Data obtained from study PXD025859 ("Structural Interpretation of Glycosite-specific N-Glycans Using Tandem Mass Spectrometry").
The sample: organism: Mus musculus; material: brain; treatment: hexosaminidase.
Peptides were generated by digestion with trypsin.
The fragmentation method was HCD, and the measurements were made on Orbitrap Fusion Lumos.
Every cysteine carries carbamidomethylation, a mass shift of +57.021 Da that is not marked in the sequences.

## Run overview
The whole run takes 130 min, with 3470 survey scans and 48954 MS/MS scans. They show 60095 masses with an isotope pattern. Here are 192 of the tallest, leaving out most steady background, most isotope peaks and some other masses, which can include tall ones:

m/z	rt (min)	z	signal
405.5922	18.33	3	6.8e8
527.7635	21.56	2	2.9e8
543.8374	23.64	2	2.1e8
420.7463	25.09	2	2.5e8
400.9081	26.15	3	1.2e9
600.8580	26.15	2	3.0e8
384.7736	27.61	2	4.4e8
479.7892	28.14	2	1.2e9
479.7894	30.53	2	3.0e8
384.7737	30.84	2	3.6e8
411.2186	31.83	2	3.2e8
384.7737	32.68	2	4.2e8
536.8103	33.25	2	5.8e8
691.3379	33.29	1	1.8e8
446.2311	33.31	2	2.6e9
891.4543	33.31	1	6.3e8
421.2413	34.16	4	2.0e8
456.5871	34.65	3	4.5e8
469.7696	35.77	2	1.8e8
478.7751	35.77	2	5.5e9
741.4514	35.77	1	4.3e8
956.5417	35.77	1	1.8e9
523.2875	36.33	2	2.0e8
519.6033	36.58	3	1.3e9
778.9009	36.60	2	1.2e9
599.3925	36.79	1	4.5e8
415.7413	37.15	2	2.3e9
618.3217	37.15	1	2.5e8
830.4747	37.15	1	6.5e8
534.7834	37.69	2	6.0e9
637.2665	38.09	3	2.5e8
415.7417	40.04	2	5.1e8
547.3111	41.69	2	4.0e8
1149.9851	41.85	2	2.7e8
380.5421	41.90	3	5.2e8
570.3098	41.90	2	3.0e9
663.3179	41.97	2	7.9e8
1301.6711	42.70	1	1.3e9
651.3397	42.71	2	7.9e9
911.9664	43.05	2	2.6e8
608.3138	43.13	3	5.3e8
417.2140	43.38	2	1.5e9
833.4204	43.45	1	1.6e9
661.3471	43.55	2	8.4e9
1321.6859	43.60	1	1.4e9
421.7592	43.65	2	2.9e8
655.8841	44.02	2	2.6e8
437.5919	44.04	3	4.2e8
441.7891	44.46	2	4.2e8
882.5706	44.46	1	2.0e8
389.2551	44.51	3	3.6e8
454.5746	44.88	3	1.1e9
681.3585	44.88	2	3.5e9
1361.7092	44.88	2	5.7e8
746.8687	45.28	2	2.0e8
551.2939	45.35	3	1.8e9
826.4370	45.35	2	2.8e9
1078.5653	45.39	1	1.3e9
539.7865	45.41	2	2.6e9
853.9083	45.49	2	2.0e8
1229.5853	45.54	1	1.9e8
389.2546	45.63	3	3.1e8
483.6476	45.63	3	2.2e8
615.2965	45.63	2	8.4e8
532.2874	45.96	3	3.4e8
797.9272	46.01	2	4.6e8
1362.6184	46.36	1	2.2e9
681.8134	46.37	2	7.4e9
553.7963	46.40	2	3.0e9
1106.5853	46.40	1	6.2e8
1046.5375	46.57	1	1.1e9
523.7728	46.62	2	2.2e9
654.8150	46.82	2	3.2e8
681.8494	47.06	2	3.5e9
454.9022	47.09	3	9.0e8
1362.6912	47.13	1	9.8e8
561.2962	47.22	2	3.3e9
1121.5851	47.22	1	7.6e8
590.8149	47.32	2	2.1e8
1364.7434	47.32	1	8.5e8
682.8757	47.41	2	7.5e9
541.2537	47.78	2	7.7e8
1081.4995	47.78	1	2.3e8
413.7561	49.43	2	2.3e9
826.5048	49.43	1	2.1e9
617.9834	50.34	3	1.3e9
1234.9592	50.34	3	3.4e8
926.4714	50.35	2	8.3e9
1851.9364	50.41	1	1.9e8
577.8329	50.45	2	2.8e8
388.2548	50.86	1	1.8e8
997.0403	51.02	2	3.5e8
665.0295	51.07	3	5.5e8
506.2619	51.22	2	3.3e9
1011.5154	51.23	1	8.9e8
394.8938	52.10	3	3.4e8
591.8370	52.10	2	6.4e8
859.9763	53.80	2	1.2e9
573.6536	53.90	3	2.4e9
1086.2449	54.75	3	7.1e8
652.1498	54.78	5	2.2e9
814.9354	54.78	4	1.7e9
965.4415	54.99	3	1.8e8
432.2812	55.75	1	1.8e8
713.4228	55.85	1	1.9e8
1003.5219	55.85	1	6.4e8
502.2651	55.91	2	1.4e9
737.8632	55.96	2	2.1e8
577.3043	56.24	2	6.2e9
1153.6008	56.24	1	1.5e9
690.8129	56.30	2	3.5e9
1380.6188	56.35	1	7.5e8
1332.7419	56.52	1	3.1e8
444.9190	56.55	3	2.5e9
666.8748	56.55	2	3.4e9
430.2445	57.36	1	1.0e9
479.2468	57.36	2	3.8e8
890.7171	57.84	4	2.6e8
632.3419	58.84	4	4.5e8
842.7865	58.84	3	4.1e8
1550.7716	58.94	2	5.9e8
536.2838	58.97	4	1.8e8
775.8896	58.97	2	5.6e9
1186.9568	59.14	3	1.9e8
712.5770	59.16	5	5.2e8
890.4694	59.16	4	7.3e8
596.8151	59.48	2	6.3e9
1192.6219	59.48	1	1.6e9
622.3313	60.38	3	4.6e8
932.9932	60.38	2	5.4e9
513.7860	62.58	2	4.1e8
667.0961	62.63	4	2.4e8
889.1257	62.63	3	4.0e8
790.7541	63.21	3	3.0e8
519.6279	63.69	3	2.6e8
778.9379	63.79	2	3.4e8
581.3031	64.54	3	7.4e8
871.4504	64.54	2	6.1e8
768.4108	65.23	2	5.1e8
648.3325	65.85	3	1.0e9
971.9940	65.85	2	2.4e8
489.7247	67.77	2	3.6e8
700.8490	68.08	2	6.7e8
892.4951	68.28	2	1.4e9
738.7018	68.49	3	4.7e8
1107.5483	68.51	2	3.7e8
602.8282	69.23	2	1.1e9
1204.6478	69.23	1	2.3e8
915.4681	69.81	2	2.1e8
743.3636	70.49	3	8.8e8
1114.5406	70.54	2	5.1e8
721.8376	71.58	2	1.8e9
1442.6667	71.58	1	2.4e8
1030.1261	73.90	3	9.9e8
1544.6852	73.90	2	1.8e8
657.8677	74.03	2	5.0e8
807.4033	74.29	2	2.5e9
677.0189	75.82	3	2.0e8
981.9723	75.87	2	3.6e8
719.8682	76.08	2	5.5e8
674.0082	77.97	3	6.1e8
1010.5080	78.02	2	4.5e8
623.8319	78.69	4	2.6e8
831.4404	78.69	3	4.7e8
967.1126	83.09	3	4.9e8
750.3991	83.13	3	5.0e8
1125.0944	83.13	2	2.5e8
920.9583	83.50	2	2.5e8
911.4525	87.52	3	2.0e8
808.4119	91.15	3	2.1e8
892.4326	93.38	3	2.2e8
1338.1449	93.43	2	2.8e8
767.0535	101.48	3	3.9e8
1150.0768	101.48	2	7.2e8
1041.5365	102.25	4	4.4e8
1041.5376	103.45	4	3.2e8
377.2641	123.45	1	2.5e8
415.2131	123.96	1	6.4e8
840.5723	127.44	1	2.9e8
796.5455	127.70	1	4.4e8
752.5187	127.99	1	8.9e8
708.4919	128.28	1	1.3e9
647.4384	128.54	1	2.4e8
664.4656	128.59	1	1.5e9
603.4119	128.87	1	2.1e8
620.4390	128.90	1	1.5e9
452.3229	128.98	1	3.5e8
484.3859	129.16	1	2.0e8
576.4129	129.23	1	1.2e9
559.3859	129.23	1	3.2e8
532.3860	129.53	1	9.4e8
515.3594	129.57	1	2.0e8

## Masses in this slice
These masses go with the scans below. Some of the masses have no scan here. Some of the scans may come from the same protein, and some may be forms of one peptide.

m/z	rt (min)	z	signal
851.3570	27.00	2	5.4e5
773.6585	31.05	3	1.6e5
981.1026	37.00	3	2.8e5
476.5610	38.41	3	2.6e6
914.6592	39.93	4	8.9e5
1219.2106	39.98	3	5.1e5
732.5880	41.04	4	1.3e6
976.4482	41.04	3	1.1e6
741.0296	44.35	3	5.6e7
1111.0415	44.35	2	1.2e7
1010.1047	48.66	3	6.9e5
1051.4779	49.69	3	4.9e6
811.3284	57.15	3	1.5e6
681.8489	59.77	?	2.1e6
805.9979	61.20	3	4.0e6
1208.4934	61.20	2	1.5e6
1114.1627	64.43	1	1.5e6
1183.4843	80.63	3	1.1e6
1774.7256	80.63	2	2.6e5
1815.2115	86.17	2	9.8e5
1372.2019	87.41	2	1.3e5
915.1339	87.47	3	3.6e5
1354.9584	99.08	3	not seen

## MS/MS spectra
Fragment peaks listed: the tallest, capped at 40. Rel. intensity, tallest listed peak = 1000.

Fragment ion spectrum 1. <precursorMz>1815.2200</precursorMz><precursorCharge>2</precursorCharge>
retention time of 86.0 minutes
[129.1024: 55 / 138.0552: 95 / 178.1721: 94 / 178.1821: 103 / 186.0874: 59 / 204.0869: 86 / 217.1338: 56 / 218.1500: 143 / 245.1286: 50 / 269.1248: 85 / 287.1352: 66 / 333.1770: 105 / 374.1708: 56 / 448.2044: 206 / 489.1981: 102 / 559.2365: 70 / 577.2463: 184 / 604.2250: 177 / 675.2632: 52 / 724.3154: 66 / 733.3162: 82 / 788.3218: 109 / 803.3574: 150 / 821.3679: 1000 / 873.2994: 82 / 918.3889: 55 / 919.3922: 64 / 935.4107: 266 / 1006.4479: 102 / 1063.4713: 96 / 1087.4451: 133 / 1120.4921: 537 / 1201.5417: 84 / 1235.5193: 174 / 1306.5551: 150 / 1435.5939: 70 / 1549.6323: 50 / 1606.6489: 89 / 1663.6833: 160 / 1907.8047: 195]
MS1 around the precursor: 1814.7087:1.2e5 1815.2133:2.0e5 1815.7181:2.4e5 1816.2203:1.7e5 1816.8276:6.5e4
Possible peptides:
1. GQTYATEWS(+79.97)DDESGNPFGGNEAN(+0.98)GGANPFEDDAK at M+1 | 0.90
Fragment matches:
y1-H2O	129.1024
b2	186.0874
internal PF-CO	217.1338
y2	218.1500
internal PF	245.1286
b3-H2O	269.1248
b3	287.1352
y3	333.1770
internal PFE	374.1708
y4	448.2044
internal PFED	489.1981
y5-H2O	559.2365
y5	577.2463
internal PFEDD	604.2250
internal PFEDDA	675.2632
y6	724.3154
b7-H2O	733.3162
y7-H2O	803.3574
y7	821.3679
y8-NH3	918.3889
b8-H2O	919.3922
y8	935.4107
y9	1006.4479
y10	1063.4713
y11	1120.4921
y12	1235.5193
y13	1306.5551
y14	1435.5939
y15	1549.6323
y16	1606.6489
y17	1663.6833
y19	1907.8047

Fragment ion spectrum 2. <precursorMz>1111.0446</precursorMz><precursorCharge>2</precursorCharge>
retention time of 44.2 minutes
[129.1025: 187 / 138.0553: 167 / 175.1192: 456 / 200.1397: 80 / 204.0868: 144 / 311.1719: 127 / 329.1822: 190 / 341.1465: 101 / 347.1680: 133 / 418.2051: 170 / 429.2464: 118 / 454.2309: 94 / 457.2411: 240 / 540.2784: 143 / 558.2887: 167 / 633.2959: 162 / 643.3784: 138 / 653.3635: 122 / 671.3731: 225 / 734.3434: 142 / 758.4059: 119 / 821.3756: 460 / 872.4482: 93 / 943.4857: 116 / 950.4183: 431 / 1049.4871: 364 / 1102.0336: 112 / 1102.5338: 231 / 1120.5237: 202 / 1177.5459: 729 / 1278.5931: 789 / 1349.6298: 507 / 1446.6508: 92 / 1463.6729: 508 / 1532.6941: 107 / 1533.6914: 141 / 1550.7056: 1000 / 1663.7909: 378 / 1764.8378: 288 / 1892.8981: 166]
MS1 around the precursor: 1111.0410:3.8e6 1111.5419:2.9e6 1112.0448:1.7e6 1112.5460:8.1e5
Possible peptides:
1. KAEGATLSNATGAVESTSQAGDR | 0.99
Fragment matches:
y1	175.1192
b2	200.1397
b3-H2O	311.1719
b3	329.1822
y3	347.1680
y4	418.2051
a5	429.2464
b5	457.2411
b6-H2O	540.2784
b6	558.2887
y6	633.2959
a7	643.3784
b7-H2O	653.3635
b7	671.3731
y7	734.3434
b8	758.4059
y8	821.3756
b9	872.4482
b10	943.4857
y9	950.4183
y10	1049.4871
prec-H2O^2+	1102.0336
prec-NH3^2+	1102.5338
y11	1120.5237
y12	1177.5459
y13	1278.5931
y14	1349.6298
y15-NH3	1446.6508
y15	1463.6729
y16-H2O	1532.6941
y16-NH3	1533.6914
y16	1550.7056
y17	1663.7909
y18	1764.8378
y20	1892.8981

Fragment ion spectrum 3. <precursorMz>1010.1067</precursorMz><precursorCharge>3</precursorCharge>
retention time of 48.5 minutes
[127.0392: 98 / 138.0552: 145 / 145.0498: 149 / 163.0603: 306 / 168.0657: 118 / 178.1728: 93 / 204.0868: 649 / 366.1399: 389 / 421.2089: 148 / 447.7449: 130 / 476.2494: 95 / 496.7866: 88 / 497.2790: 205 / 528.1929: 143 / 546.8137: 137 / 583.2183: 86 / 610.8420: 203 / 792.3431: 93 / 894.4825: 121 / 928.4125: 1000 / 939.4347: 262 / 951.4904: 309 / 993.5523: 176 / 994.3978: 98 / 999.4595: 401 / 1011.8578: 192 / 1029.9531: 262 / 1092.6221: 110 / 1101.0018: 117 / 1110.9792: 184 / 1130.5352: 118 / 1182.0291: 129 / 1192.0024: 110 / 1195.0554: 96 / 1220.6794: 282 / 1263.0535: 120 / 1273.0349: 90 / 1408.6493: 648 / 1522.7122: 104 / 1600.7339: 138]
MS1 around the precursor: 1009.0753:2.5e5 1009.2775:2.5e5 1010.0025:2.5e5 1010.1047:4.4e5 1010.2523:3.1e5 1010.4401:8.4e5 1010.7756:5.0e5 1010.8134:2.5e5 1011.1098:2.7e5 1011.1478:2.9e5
Possible peptides: unassigned

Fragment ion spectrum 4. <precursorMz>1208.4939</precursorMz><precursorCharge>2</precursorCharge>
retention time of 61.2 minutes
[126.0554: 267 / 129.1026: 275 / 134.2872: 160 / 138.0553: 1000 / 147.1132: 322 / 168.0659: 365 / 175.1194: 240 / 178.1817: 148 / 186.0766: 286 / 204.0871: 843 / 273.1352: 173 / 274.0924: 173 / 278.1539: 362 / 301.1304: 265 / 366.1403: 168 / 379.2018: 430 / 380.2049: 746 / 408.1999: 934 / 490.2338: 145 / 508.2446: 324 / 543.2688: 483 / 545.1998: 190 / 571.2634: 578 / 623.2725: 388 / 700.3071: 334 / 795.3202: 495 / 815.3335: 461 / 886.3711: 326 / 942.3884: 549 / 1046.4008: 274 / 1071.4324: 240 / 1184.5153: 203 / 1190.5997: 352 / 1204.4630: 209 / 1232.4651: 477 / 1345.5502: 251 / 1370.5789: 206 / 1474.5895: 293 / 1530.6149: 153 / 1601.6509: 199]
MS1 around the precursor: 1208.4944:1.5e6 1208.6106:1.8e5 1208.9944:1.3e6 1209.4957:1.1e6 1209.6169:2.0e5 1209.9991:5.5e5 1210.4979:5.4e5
Possible peptides:
1. GGGVHYEDACGELEFGDDETMK | 0.99
Fragment matches:
y1-H2O	129.1026
y1	147.1132
internal HY-CO	273.1352
y2	278.1539
internal HY	301.1304
y3	379.2018
a5	380.2049
b5	408.1999
y4-H2O	490.2338
y4	508.2446
a6	543.2688
internal HYED	545.1998
b6	571.2634
y5	623.2725
b7	700.3071
y7	795.3202
b8	815.3335
b9	886.3711
y8	942.3884
b10	1046.4008
y9	1071.4324
y10	1184.5153
b12	1232.4651
b13	1345.5502
y12	1370.5789
b14	1474.5895
y13	1530.6149
y14	1601.6509

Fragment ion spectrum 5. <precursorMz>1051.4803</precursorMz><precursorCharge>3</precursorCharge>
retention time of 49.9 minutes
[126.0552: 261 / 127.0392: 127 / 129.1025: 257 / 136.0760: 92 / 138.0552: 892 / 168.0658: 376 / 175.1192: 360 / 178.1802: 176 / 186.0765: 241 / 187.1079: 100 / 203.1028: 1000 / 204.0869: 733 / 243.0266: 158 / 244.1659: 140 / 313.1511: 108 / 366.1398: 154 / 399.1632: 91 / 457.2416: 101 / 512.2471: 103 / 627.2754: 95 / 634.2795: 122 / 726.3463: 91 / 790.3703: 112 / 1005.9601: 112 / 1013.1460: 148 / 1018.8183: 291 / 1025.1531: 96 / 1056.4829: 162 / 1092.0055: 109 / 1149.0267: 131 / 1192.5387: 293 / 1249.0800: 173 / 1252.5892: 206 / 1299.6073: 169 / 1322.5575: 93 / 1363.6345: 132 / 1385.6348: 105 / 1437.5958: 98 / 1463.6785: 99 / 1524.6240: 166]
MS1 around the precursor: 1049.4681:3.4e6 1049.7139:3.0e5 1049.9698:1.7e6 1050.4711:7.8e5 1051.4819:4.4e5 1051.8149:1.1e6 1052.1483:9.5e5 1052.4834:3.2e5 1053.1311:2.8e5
Possible peptides:
1. KAEGATLSNATGAVESTSQAGDRGS(+79.97)VSSYDR | 0.30
2. KAEGATLSNATGAVES(+79.97)TSQAGDRGSVSSYDR | 0.20
3. KAEGATLSNATGAVESTS(+79.97)QAGDRGSVSSYDR | 0.20
4. KAEGATLSNATGAVEST(+79.97)SQAGDRGSVSSYDR | 0.10
The fragments leave the site open.
Fragment matches (best match):
imm. Y	136.0760
y1	175.1192
b5	457.2416
y5	627.2754
y6	726.3463
y20-H3PO4^2+	1005.9601
prec-H3PO4^3+	1018.8183
y21-H3PO4^2+	1056.4829
y22-H3PO4^2+	1092.0055
y23-H3PO4^2+	1149.0267
y24-H3PO4^2+	1192.5387
y25-H3PO4^2+	1249.0800
y26-H3PO4^2+	1299.6073
y28-H3PO4^2+	1363.6345
y30-H3PO4^2+	1463.6785

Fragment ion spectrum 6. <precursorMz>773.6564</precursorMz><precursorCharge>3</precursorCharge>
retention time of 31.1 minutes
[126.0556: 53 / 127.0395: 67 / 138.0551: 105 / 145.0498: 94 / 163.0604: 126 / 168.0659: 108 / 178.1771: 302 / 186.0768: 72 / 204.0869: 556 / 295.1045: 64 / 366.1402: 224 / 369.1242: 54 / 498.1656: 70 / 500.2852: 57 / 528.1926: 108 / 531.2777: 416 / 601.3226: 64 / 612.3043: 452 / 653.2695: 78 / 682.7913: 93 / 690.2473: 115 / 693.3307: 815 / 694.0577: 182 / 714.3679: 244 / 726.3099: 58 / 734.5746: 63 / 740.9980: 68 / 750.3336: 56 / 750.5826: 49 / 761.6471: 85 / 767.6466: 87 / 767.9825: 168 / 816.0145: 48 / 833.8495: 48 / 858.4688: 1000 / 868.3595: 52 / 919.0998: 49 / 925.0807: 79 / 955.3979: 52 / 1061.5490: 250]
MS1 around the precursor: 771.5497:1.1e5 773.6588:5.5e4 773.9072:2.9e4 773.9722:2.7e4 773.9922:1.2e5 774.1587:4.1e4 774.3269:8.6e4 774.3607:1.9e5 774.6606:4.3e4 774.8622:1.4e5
Possible peptides:
1. MLHRDSTIS(+79.97)NESSQSCSSGR | 0.25
2. MLHRDS(+79.97)TISNESSQSCSSGR | 0.20
3. MLHRDST(+79.97)ISNESSQSCSSGR | 0.10
The fragments leave the site open.
Fragment matches (best match):
y6	653.2695
b11^2+	682.7913
b12^2+	726.3099
prec-H3PO4^3+	740.9980
prec-H2O^3+	767.6466
prec-NH3^3+	767.9825
b14^2+	833.8495
y8	868.3595
y9	955.3979

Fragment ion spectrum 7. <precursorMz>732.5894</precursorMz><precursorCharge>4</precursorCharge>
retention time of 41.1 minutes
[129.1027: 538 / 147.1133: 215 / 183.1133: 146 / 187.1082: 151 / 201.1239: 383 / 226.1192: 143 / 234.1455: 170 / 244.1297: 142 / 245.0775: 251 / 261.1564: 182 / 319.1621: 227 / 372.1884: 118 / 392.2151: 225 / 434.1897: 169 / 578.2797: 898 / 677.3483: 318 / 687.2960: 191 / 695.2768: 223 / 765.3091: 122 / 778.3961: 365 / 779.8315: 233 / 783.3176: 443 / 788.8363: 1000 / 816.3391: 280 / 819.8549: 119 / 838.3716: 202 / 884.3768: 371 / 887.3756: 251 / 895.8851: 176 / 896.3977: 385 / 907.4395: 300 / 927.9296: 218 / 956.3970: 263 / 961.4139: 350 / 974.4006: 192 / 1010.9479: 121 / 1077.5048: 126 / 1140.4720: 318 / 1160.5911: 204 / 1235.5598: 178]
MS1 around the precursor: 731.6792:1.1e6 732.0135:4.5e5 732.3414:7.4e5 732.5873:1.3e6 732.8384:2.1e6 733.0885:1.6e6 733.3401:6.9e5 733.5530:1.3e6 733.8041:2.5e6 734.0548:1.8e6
Possible peptides:
1. KDEGEGAEASVGAGDHQEPGVETVGESASK | 0.99
Fragment matches:
y1-H2O	129.1027
y1	147.1133
internal TV-H2O	183.1133
internal SV	187.1082
internal TV	201.1239
b2-H2O	226.1192
y2	234.1455
b2	244.1297
internal DE	245.0775
y4	392.2151
y6	578.2797
y7	677.3483
b7	687.2960
y8	778.3961
b8	816.3391
b17^2+	819.8549
b18^2+	884.3768
b9	887.3756
y9	907.4395
y19^2+	927.9296
b10-H2O	956.3970
b20^2+	961.4139
b10	974.4006
b21^2+	1010.9479
y12	1160.5911

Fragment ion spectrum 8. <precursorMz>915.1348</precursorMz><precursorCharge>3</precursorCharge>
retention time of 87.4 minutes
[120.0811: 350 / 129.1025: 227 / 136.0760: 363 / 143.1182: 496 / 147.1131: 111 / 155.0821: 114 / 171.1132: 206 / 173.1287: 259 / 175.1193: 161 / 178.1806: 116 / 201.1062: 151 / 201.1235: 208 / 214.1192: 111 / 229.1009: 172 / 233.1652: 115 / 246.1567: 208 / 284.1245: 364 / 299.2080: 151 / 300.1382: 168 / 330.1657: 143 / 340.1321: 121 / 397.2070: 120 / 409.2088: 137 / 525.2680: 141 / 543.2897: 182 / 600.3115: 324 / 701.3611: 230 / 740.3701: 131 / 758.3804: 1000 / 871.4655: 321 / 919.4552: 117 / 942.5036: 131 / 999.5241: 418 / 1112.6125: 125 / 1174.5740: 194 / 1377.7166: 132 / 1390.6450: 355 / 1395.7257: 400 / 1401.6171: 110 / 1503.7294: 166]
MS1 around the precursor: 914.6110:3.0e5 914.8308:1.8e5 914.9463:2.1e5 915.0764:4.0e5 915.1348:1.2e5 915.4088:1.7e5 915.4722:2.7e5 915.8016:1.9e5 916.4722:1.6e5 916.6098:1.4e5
Possible peptides:
1. SIELDGTFVGTEVPGELGALGTGPAEAR | 0.90
Fragment matches:
imm. F	120.0811
internal LG-CO	143.1182
internal PG	155.0821
internal LG	171.1132
a2	173.1287
y1	175.1193
b2	201.1235
y2	246.1567
internal PGE	284.1245
b3	330.1657
internal PGEL	397.2070
internal PGELGA	525.2680
y5	543.2897
y6	600.3115
y7	701.3611
y8-H2O	740.3701
y8	758.3804
y9	871.4655
y10	942.5036
y11	999.5241
y12	1112.6125
y15-H2O	1377.7166
y15	1395.7257

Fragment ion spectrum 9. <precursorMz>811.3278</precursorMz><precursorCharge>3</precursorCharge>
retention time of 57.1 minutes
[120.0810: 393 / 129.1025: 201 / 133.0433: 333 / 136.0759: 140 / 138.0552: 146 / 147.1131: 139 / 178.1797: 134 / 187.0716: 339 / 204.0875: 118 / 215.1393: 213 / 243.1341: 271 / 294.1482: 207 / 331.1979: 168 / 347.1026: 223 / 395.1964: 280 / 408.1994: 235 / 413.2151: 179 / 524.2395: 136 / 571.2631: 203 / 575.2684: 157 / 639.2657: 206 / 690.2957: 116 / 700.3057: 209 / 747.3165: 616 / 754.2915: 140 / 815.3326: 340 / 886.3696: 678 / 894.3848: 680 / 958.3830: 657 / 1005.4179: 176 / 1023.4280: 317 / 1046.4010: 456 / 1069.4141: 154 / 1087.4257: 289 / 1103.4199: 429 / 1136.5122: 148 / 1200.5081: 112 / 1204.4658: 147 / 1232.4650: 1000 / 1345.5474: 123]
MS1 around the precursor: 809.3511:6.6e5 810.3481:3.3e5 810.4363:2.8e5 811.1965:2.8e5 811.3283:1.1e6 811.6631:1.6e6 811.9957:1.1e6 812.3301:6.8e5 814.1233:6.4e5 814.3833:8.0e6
Against scan 4, this peptide measures about 15.99 Da heavier. Shared peaks include scan 4's b6, b7, b8, b9, b10, b12, b13 and y1. Moved by the same mass: that scan's y2 to 294.1482, y3 to 395.1964, y4 to 524.2395, y5 to 639.2657, y8 to 958.3830.
Possible peptides:
1. GGGVHYEDACGELEFGDDETM(+15.99)K | 0.99
Fragment matches:
imm. F	120.0810
y1-H2O	129.1025
imm. C(cam)	133.0433
imm. Y	136.0759
y1	147.1131
internal DA	187.0716
internal EL-CO	215.1393
internal EL	243.1341
y2	294.1482
y3-CH4SO	331.1979
internal DAC	347.1026
y3	395.1964
b5	408.1994
y4	524.2395
b6	571.2631
y5-CH4SO	575.2684
y5	639.2657
y6-CH4SO	690.2957
b7	700.3057
y7-CH4SO	747.3165
y6	754.2915
b8	815.3326
b9	886.3696
y8-CH4SO	894.3848
y8	958.3830
y9-CH4SO	1023.4280
b10	1046.4010
y9-H2O	1069.4141
y9	1087.4257
b11	1103.4199
y10-CH4SO	1136.5122
y10	1200.5081
a12	1204.4658
b12	1232.4650
b13	1345.5474

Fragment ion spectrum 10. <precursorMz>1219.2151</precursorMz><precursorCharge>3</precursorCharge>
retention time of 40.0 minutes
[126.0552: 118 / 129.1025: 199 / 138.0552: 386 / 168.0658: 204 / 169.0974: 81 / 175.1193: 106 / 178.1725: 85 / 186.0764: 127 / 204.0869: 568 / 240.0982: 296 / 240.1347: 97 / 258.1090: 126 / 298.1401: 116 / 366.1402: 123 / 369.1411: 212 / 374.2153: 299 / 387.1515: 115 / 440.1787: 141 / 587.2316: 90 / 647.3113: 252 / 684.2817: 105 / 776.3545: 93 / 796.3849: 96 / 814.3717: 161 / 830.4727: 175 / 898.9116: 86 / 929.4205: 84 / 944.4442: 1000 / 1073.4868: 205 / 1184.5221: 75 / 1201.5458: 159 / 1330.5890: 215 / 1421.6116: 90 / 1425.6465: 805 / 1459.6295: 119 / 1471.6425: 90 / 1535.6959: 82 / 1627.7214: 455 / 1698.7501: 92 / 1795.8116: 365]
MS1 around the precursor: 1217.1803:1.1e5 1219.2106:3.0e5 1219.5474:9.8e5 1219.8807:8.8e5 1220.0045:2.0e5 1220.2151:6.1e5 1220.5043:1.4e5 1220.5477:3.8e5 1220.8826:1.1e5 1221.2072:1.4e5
Possible peptides:
1. EQEAEKVDEEEGEKTEPAPAEEQEPAEGTDQAR | 0.99
Fragment matches:
internal PA	169.0974
y1	175.1193
b2-H2O	240.0982
internal APA	240.1347
b2	258.1090
internal EPA	298.1401
b3-H2O	369.1411
y3	374.2153
b3	387.1515
b4-H2O	440.1787
b5	587.2316
y6	647.3113
internal PAEEQE	684.2817
y7	776.3545
b7-H2O	796.3849
y15^2+	814.3717
b8	929.4205
y9	944.4442
y10	1073.4868
y11-NH3	1184.5221
y11	1201.5458
y12	1330.5890
y26^2+	1421.6116
y13	1459.6295
y15	1627.7214
y16	1698.7501
y17	1795.8116

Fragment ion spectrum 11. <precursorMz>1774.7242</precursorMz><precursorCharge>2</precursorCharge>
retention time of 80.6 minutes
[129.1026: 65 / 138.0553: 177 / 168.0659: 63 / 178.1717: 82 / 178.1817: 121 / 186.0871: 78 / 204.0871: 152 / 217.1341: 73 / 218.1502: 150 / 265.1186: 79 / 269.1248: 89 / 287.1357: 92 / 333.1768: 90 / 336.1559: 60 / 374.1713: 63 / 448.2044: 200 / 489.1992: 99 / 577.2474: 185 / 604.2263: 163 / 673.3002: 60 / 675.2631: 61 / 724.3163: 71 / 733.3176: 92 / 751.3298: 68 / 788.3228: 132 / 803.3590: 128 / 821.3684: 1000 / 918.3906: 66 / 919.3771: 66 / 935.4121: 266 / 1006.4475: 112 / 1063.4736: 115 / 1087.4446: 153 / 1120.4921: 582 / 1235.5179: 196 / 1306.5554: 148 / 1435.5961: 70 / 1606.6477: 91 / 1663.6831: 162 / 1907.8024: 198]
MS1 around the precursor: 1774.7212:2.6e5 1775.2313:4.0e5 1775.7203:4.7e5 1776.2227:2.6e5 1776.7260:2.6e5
Possible peptides:
1. GQTYATEWSDDESGNPFGGNEAN(+0.98)GGANPFEDDAK | 0.99
Fragment matches:
y1-H2O	129.1026
b2	186.0871
y2	218.1502
internal TY	265.1186
b3-H2O	269.1248
b3	287.1357
y3	333.1768
internal TYA	336.1559
internal PFE	374.1713
y4	448.2044
internal PFED	489.1992
y5	577.2474
internal PFEDD	604.2263
internal PFEDDA	675.2631
y6	724.3163
b7-H2O	733.3176
b7	751.3298
y7-H2O	803.3590
y7	821.3684
y8-NH3	918.3906
y8	935.4121
y9	1006.4475
y10	1063.4736
y11	1120.4921
y12	1235.5179
y13	1306.5554
y14	1435.5961
y17	1663.6831
y19	1907.8024

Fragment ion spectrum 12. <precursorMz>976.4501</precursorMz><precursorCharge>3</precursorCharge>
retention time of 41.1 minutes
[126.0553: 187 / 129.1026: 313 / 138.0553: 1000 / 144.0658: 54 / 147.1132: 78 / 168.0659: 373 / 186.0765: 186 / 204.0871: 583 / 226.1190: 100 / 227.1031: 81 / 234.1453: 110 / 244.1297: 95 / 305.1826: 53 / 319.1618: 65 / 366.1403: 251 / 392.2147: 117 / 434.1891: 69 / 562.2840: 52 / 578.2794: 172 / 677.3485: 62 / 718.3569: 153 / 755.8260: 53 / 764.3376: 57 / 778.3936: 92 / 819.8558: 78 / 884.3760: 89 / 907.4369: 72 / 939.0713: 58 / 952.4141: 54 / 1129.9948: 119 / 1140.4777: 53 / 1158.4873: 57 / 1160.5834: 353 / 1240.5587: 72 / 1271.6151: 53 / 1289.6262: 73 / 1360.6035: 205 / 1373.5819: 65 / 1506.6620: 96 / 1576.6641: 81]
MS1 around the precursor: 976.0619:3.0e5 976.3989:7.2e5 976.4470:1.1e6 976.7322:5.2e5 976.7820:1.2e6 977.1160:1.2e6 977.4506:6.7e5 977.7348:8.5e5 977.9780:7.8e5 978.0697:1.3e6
Same neutral mass as scan 7, at another charge and at about the same time. The peaks in common include scan 7's y1, y2, y4, y6, y7, y8, y9 and y12.
Possible peptides:
1. KDEGEGAEASVGAGDHQEPGVETVGESASK | 0.90
Fragment matches:
y1-H2O	129.1026
y1	147.1132
b2-H2O	226.1190
b2-NH3	227.1031
y2	234.1453
b2	244.1297
y3	305.1826
y4	392.2147
y6	578.2794
y7	677.3485
b16^2+	755.8260
y8	778.3936
b17^2+	819.8558
b18^2+	884.3760
y9	907.4369
b20-H2O^2+	952.4141
y12	1160.5834
y13-H2O	1271.6151
y13	1289.6262
b15	1373.5819

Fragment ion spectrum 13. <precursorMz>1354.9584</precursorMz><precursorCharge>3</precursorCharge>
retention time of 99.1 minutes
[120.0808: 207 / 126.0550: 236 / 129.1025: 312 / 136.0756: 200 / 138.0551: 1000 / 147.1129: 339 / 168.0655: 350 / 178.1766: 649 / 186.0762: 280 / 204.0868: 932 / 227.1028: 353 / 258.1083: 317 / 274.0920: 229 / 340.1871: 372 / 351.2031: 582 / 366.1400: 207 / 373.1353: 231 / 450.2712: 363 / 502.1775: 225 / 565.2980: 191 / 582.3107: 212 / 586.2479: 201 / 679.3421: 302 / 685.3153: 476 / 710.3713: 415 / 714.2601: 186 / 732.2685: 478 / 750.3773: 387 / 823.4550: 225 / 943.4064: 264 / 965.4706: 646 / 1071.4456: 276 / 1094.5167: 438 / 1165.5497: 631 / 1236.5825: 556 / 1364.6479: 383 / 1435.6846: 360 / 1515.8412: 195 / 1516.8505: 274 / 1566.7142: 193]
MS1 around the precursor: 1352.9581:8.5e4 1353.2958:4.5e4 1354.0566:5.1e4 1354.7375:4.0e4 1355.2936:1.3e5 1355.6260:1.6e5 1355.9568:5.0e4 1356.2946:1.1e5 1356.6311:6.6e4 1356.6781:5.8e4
Possible peptides:
1. DEQEETPEIIEQIPASESNVEEMAQAAESQANDVGFK | 0.90
Fragment matches:
imm. F	120.0808
y1-H2O	129.1025
y1	147.1129
internal PE	227.1028
internal EQ	258.1083
internal PEI	340.1871
y3	351.2031
b3	373.1353
y4	450.2712
b4	502.1775
y5	565.2980
internal PEIIE	582.3107
internal PASESN	586.2479
y6	679.3421
internal PEIIEQ	710.3713
b6-H2O	714.2601
b6	732.2685
y7	750.3773
y9	965.4706
b9	1071.4456
y10	1094.5167
y11	1165.5497
y12	1236.5825
y13	1364.6479
y14	1435.6846
y15	1566.7142

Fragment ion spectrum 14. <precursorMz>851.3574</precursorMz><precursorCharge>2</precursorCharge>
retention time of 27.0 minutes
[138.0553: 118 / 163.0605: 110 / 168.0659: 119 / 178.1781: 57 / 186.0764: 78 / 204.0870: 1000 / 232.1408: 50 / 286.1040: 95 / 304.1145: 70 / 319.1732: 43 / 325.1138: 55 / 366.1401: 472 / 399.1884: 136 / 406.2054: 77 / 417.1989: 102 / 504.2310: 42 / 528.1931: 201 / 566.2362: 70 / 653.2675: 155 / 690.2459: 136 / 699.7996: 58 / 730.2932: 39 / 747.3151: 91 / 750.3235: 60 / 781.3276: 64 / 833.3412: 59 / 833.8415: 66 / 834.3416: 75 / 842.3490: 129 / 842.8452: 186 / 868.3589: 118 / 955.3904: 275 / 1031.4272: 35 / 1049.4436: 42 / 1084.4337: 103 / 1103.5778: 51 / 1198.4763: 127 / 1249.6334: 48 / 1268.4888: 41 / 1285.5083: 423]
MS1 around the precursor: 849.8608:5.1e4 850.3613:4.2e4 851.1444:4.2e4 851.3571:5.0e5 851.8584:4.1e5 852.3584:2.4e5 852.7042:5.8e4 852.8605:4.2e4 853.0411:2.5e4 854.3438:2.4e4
Possible peptides:
1. DSTISNESSQSCSSGR | 0.99
Fragment matches:
y2	232.1408
b3-H2O	286.1040
b3	304.1145
y3	319.1732
b4-H2O	399.1884
y4	406.2054
b4	417.1989
b5	504.2310
y5	566.2362
y6	653.2675
y13^2+	699.7996
b7-NH3	730.2932
b7	747.3151
y14^2+	750.3235
y7	781.3276
b8	834.3416
prec-H2O^2+	842.3490
prec-NH3^2+	842.8452
y8	868.3589
y9	955.3904
b10-H2O	1031.4272
b10	1049.4436
y10	1084.4337
y11	1198.4763
y12-NH3	1268.4888
y12	1285.5083

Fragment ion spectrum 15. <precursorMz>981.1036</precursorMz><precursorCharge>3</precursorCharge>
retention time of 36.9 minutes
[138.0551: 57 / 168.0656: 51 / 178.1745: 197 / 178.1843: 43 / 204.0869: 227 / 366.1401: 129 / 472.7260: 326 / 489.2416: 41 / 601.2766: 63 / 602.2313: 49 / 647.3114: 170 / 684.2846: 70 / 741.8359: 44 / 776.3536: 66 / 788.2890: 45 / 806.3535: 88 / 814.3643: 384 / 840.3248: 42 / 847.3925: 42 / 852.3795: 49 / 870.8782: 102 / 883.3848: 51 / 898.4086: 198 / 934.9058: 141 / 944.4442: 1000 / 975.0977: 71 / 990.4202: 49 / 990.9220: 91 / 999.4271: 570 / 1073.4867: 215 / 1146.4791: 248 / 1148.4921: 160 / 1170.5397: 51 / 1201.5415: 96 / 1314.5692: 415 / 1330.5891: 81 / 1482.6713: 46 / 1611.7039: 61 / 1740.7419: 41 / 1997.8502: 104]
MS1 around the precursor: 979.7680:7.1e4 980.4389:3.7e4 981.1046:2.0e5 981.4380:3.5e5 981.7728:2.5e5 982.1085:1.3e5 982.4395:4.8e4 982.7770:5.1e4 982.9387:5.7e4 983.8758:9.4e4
Compared with scan 10, the neutral mass is about 714.33 Da lighter. Shared peaks include that scan's y6, y7, y9, y10, y11, y12 and y15^2+.
Possible peptides:
1. VDEEEGEKTEPAPAEEQEPAEGTDQAR | 0.99
Fragment matches:
y9^2+	472.7260
y4	489.2416
y11^2+	601.2766
b5	602.2313
y6	647.3114
internal PAEEQE	684.2846
b14^2+	741.8359
y7	776.3536
b7	788.2890
b15^2+	806.3535
y15^2+	814.3643
y8	847.3925
b16^2+	870.8782
y17^2+	898.4086
b17^2+	934.9058
y9	944.4442
prec-H2O^3+	975.0977
b18-H2O^2+	990.4202
b18-NH3^2+	990.9220
b18^2+	999.4271
y10	1073.4867
b10	1146.4791
y22^2+	1170.5397
y11	1201.5415
b12	1314.5692
y12	1330.5891
b14	1482.6713
b15	1611.7039
b16	1740.7419
b18	1997.8502

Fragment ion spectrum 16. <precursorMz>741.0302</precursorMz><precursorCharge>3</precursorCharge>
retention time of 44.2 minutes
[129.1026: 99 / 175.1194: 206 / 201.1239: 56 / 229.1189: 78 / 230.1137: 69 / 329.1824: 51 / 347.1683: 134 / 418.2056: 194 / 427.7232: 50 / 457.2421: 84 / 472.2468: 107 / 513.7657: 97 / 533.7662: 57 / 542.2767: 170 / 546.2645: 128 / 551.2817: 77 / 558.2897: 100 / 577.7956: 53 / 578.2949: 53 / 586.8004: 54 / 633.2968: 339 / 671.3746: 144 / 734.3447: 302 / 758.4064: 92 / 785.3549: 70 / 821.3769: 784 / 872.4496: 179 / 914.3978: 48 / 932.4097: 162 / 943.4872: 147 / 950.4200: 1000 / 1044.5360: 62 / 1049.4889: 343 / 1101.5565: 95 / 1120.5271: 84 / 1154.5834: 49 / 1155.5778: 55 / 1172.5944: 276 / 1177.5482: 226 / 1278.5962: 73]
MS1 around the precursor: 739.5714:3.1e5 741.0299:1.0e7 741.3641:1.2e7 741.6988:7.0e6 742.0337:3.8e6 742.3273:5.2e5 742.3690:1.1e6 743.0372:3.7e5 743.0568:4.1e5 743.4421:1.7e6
The same neutral mass as scan 2, in a different charge state and at about the same time. Shared peaks include scan 2's y6, y7, y8, y9, y10, y11, y12 and y13.
Possible peptides:
1. KAEGATLSNATGAVESTSQAGDR | 0.99
Fragment matches:
y1	175.1194
internal LS	201.1239
internal VE	229.1189
internal GAT	230.1137
b3	329.1824
y3	347.1683
y4	418.2056
b9-H2O^2+	427.7232
b5	457.2421
b10^2+	472.2468
b11-H2O^2+	513.7657
b12-H2O^2+	542.2767
y5	546.2645
b12^2+	551.2817
b6	558.2897
b13-H2O^2+	577.7956
b13-H2O^2+ 13C	578.2949
b13^2+	586.8004
y6	633.2968
b7	671.3746
y7	734.3447
b8	758.4064
y8	821.3769
b9	872.4496
y9-H2O	932.4097
b10	943.4872
y9	950.4200
b11	1044.5360
y10	1049.4889
b12	1101.5565
y11	1120.5271
b13-H2O	1154.5834
b13-NH3	1155.5778
b13	1172.5944
y12	1177.5482
y13	1278.5962

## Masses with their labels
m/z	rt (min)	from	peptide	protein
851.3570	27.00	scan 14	DSTISNESSQSCSSGR	Sgsm1
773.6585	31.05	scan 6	MLHRDSTIS(+79.97)NESSQSCSSGR (only a guess)	Sgsm1, if the peptide is right
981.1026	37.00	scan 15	VDEEEGEKTEPAPAEEQEPAEGTDQAR	Akap12
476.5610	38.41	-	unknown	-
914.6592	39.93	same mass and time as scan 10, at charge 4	EQEAEKVDEEEGEKTEPAPAEEQEPAEGTDQAR	Akap12
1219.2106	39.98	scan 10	EQEAEKVDEEEGEKTEPAPAEEQEPAEGTDQAR	Akap12
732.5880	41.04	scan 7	KDEGEGAEASVGAGDHQEPGVETVGESASK	Akap12
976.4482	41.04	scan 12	KDEGEGAEASVGAGDHQEPGVETVGESASK	Akap12
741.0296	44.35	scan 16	KAEGATLSNATGAVESTSQAGDR	Pacsin1
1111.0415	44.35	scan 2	KAEGATLSNATGAVESTSQAGDR	Pacsin1
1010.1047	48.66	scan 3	unknown	-
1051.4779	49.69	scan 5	KAEGATLSNATGAVESTSQAGDRGS(+79.97)VSSYDR (site uncertain)	Pacsin1
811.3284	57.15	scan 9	GGGVHYEDACGELEFGDDETM(+15.99)K	Slc8a2
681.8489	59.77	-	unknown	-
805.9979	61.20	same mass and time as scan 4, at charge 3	GGGVHYEDACGELEFGDDETMK	Slc8a2
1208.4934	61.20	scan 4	GGGVHYEDACGELEFGDDETMK	Slc8a2
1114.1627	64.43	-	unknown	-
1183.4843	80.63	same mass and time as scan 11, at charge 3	GQTYATEWSDDESGNPFGGNEAN(+0.98)GGANPFEDDAK	Pacsin1
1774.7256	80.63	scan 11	GQTYATEWSDDESGNPFGGNEAN(+0.98)GGANPFEDDAK	Pacsin1
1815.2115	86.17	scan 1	GQTYATEWS(+79.97)DDESGNPFGGNEAN(+0.98)GGANPFEDDAK at M+1	Pacsin1
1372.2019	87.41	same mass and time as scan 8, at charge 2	SIELDGTFVGTEVPGELGALGTGPAEAR	Slc8a2
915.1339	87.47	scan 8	SIELDGTFVGTEVPGELGALGTGPAEAR	Slc8a2
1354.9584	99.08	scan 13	DEQEETPEIIEQIPASESNVEEMAQAAESQANDVGFK	Akap12

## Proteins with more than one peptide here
- Scans 1, 2, 5, 11 and 16: 3 peptides of Protein kinase C and casein kinase substrate in neurons protein 1 (Pacsin1, Q61644). These scans cover residues 319-383 of its 441 residues.
- Scans 4, 8 and 9: 2 peptides of Sodium/calcium exchanger 2 (Slc8a2, Q8K596). These scans cover residues 279-306 and 568-589 of its 921 residues.
- Scans 7, 10, 12, 13 and 15: 4 peptides of A-kinase anchor protein 12 (Akap12, Q9WTQ5). These scans cover residues 119-155, 185-214 and 316-348 of its 1684 residues.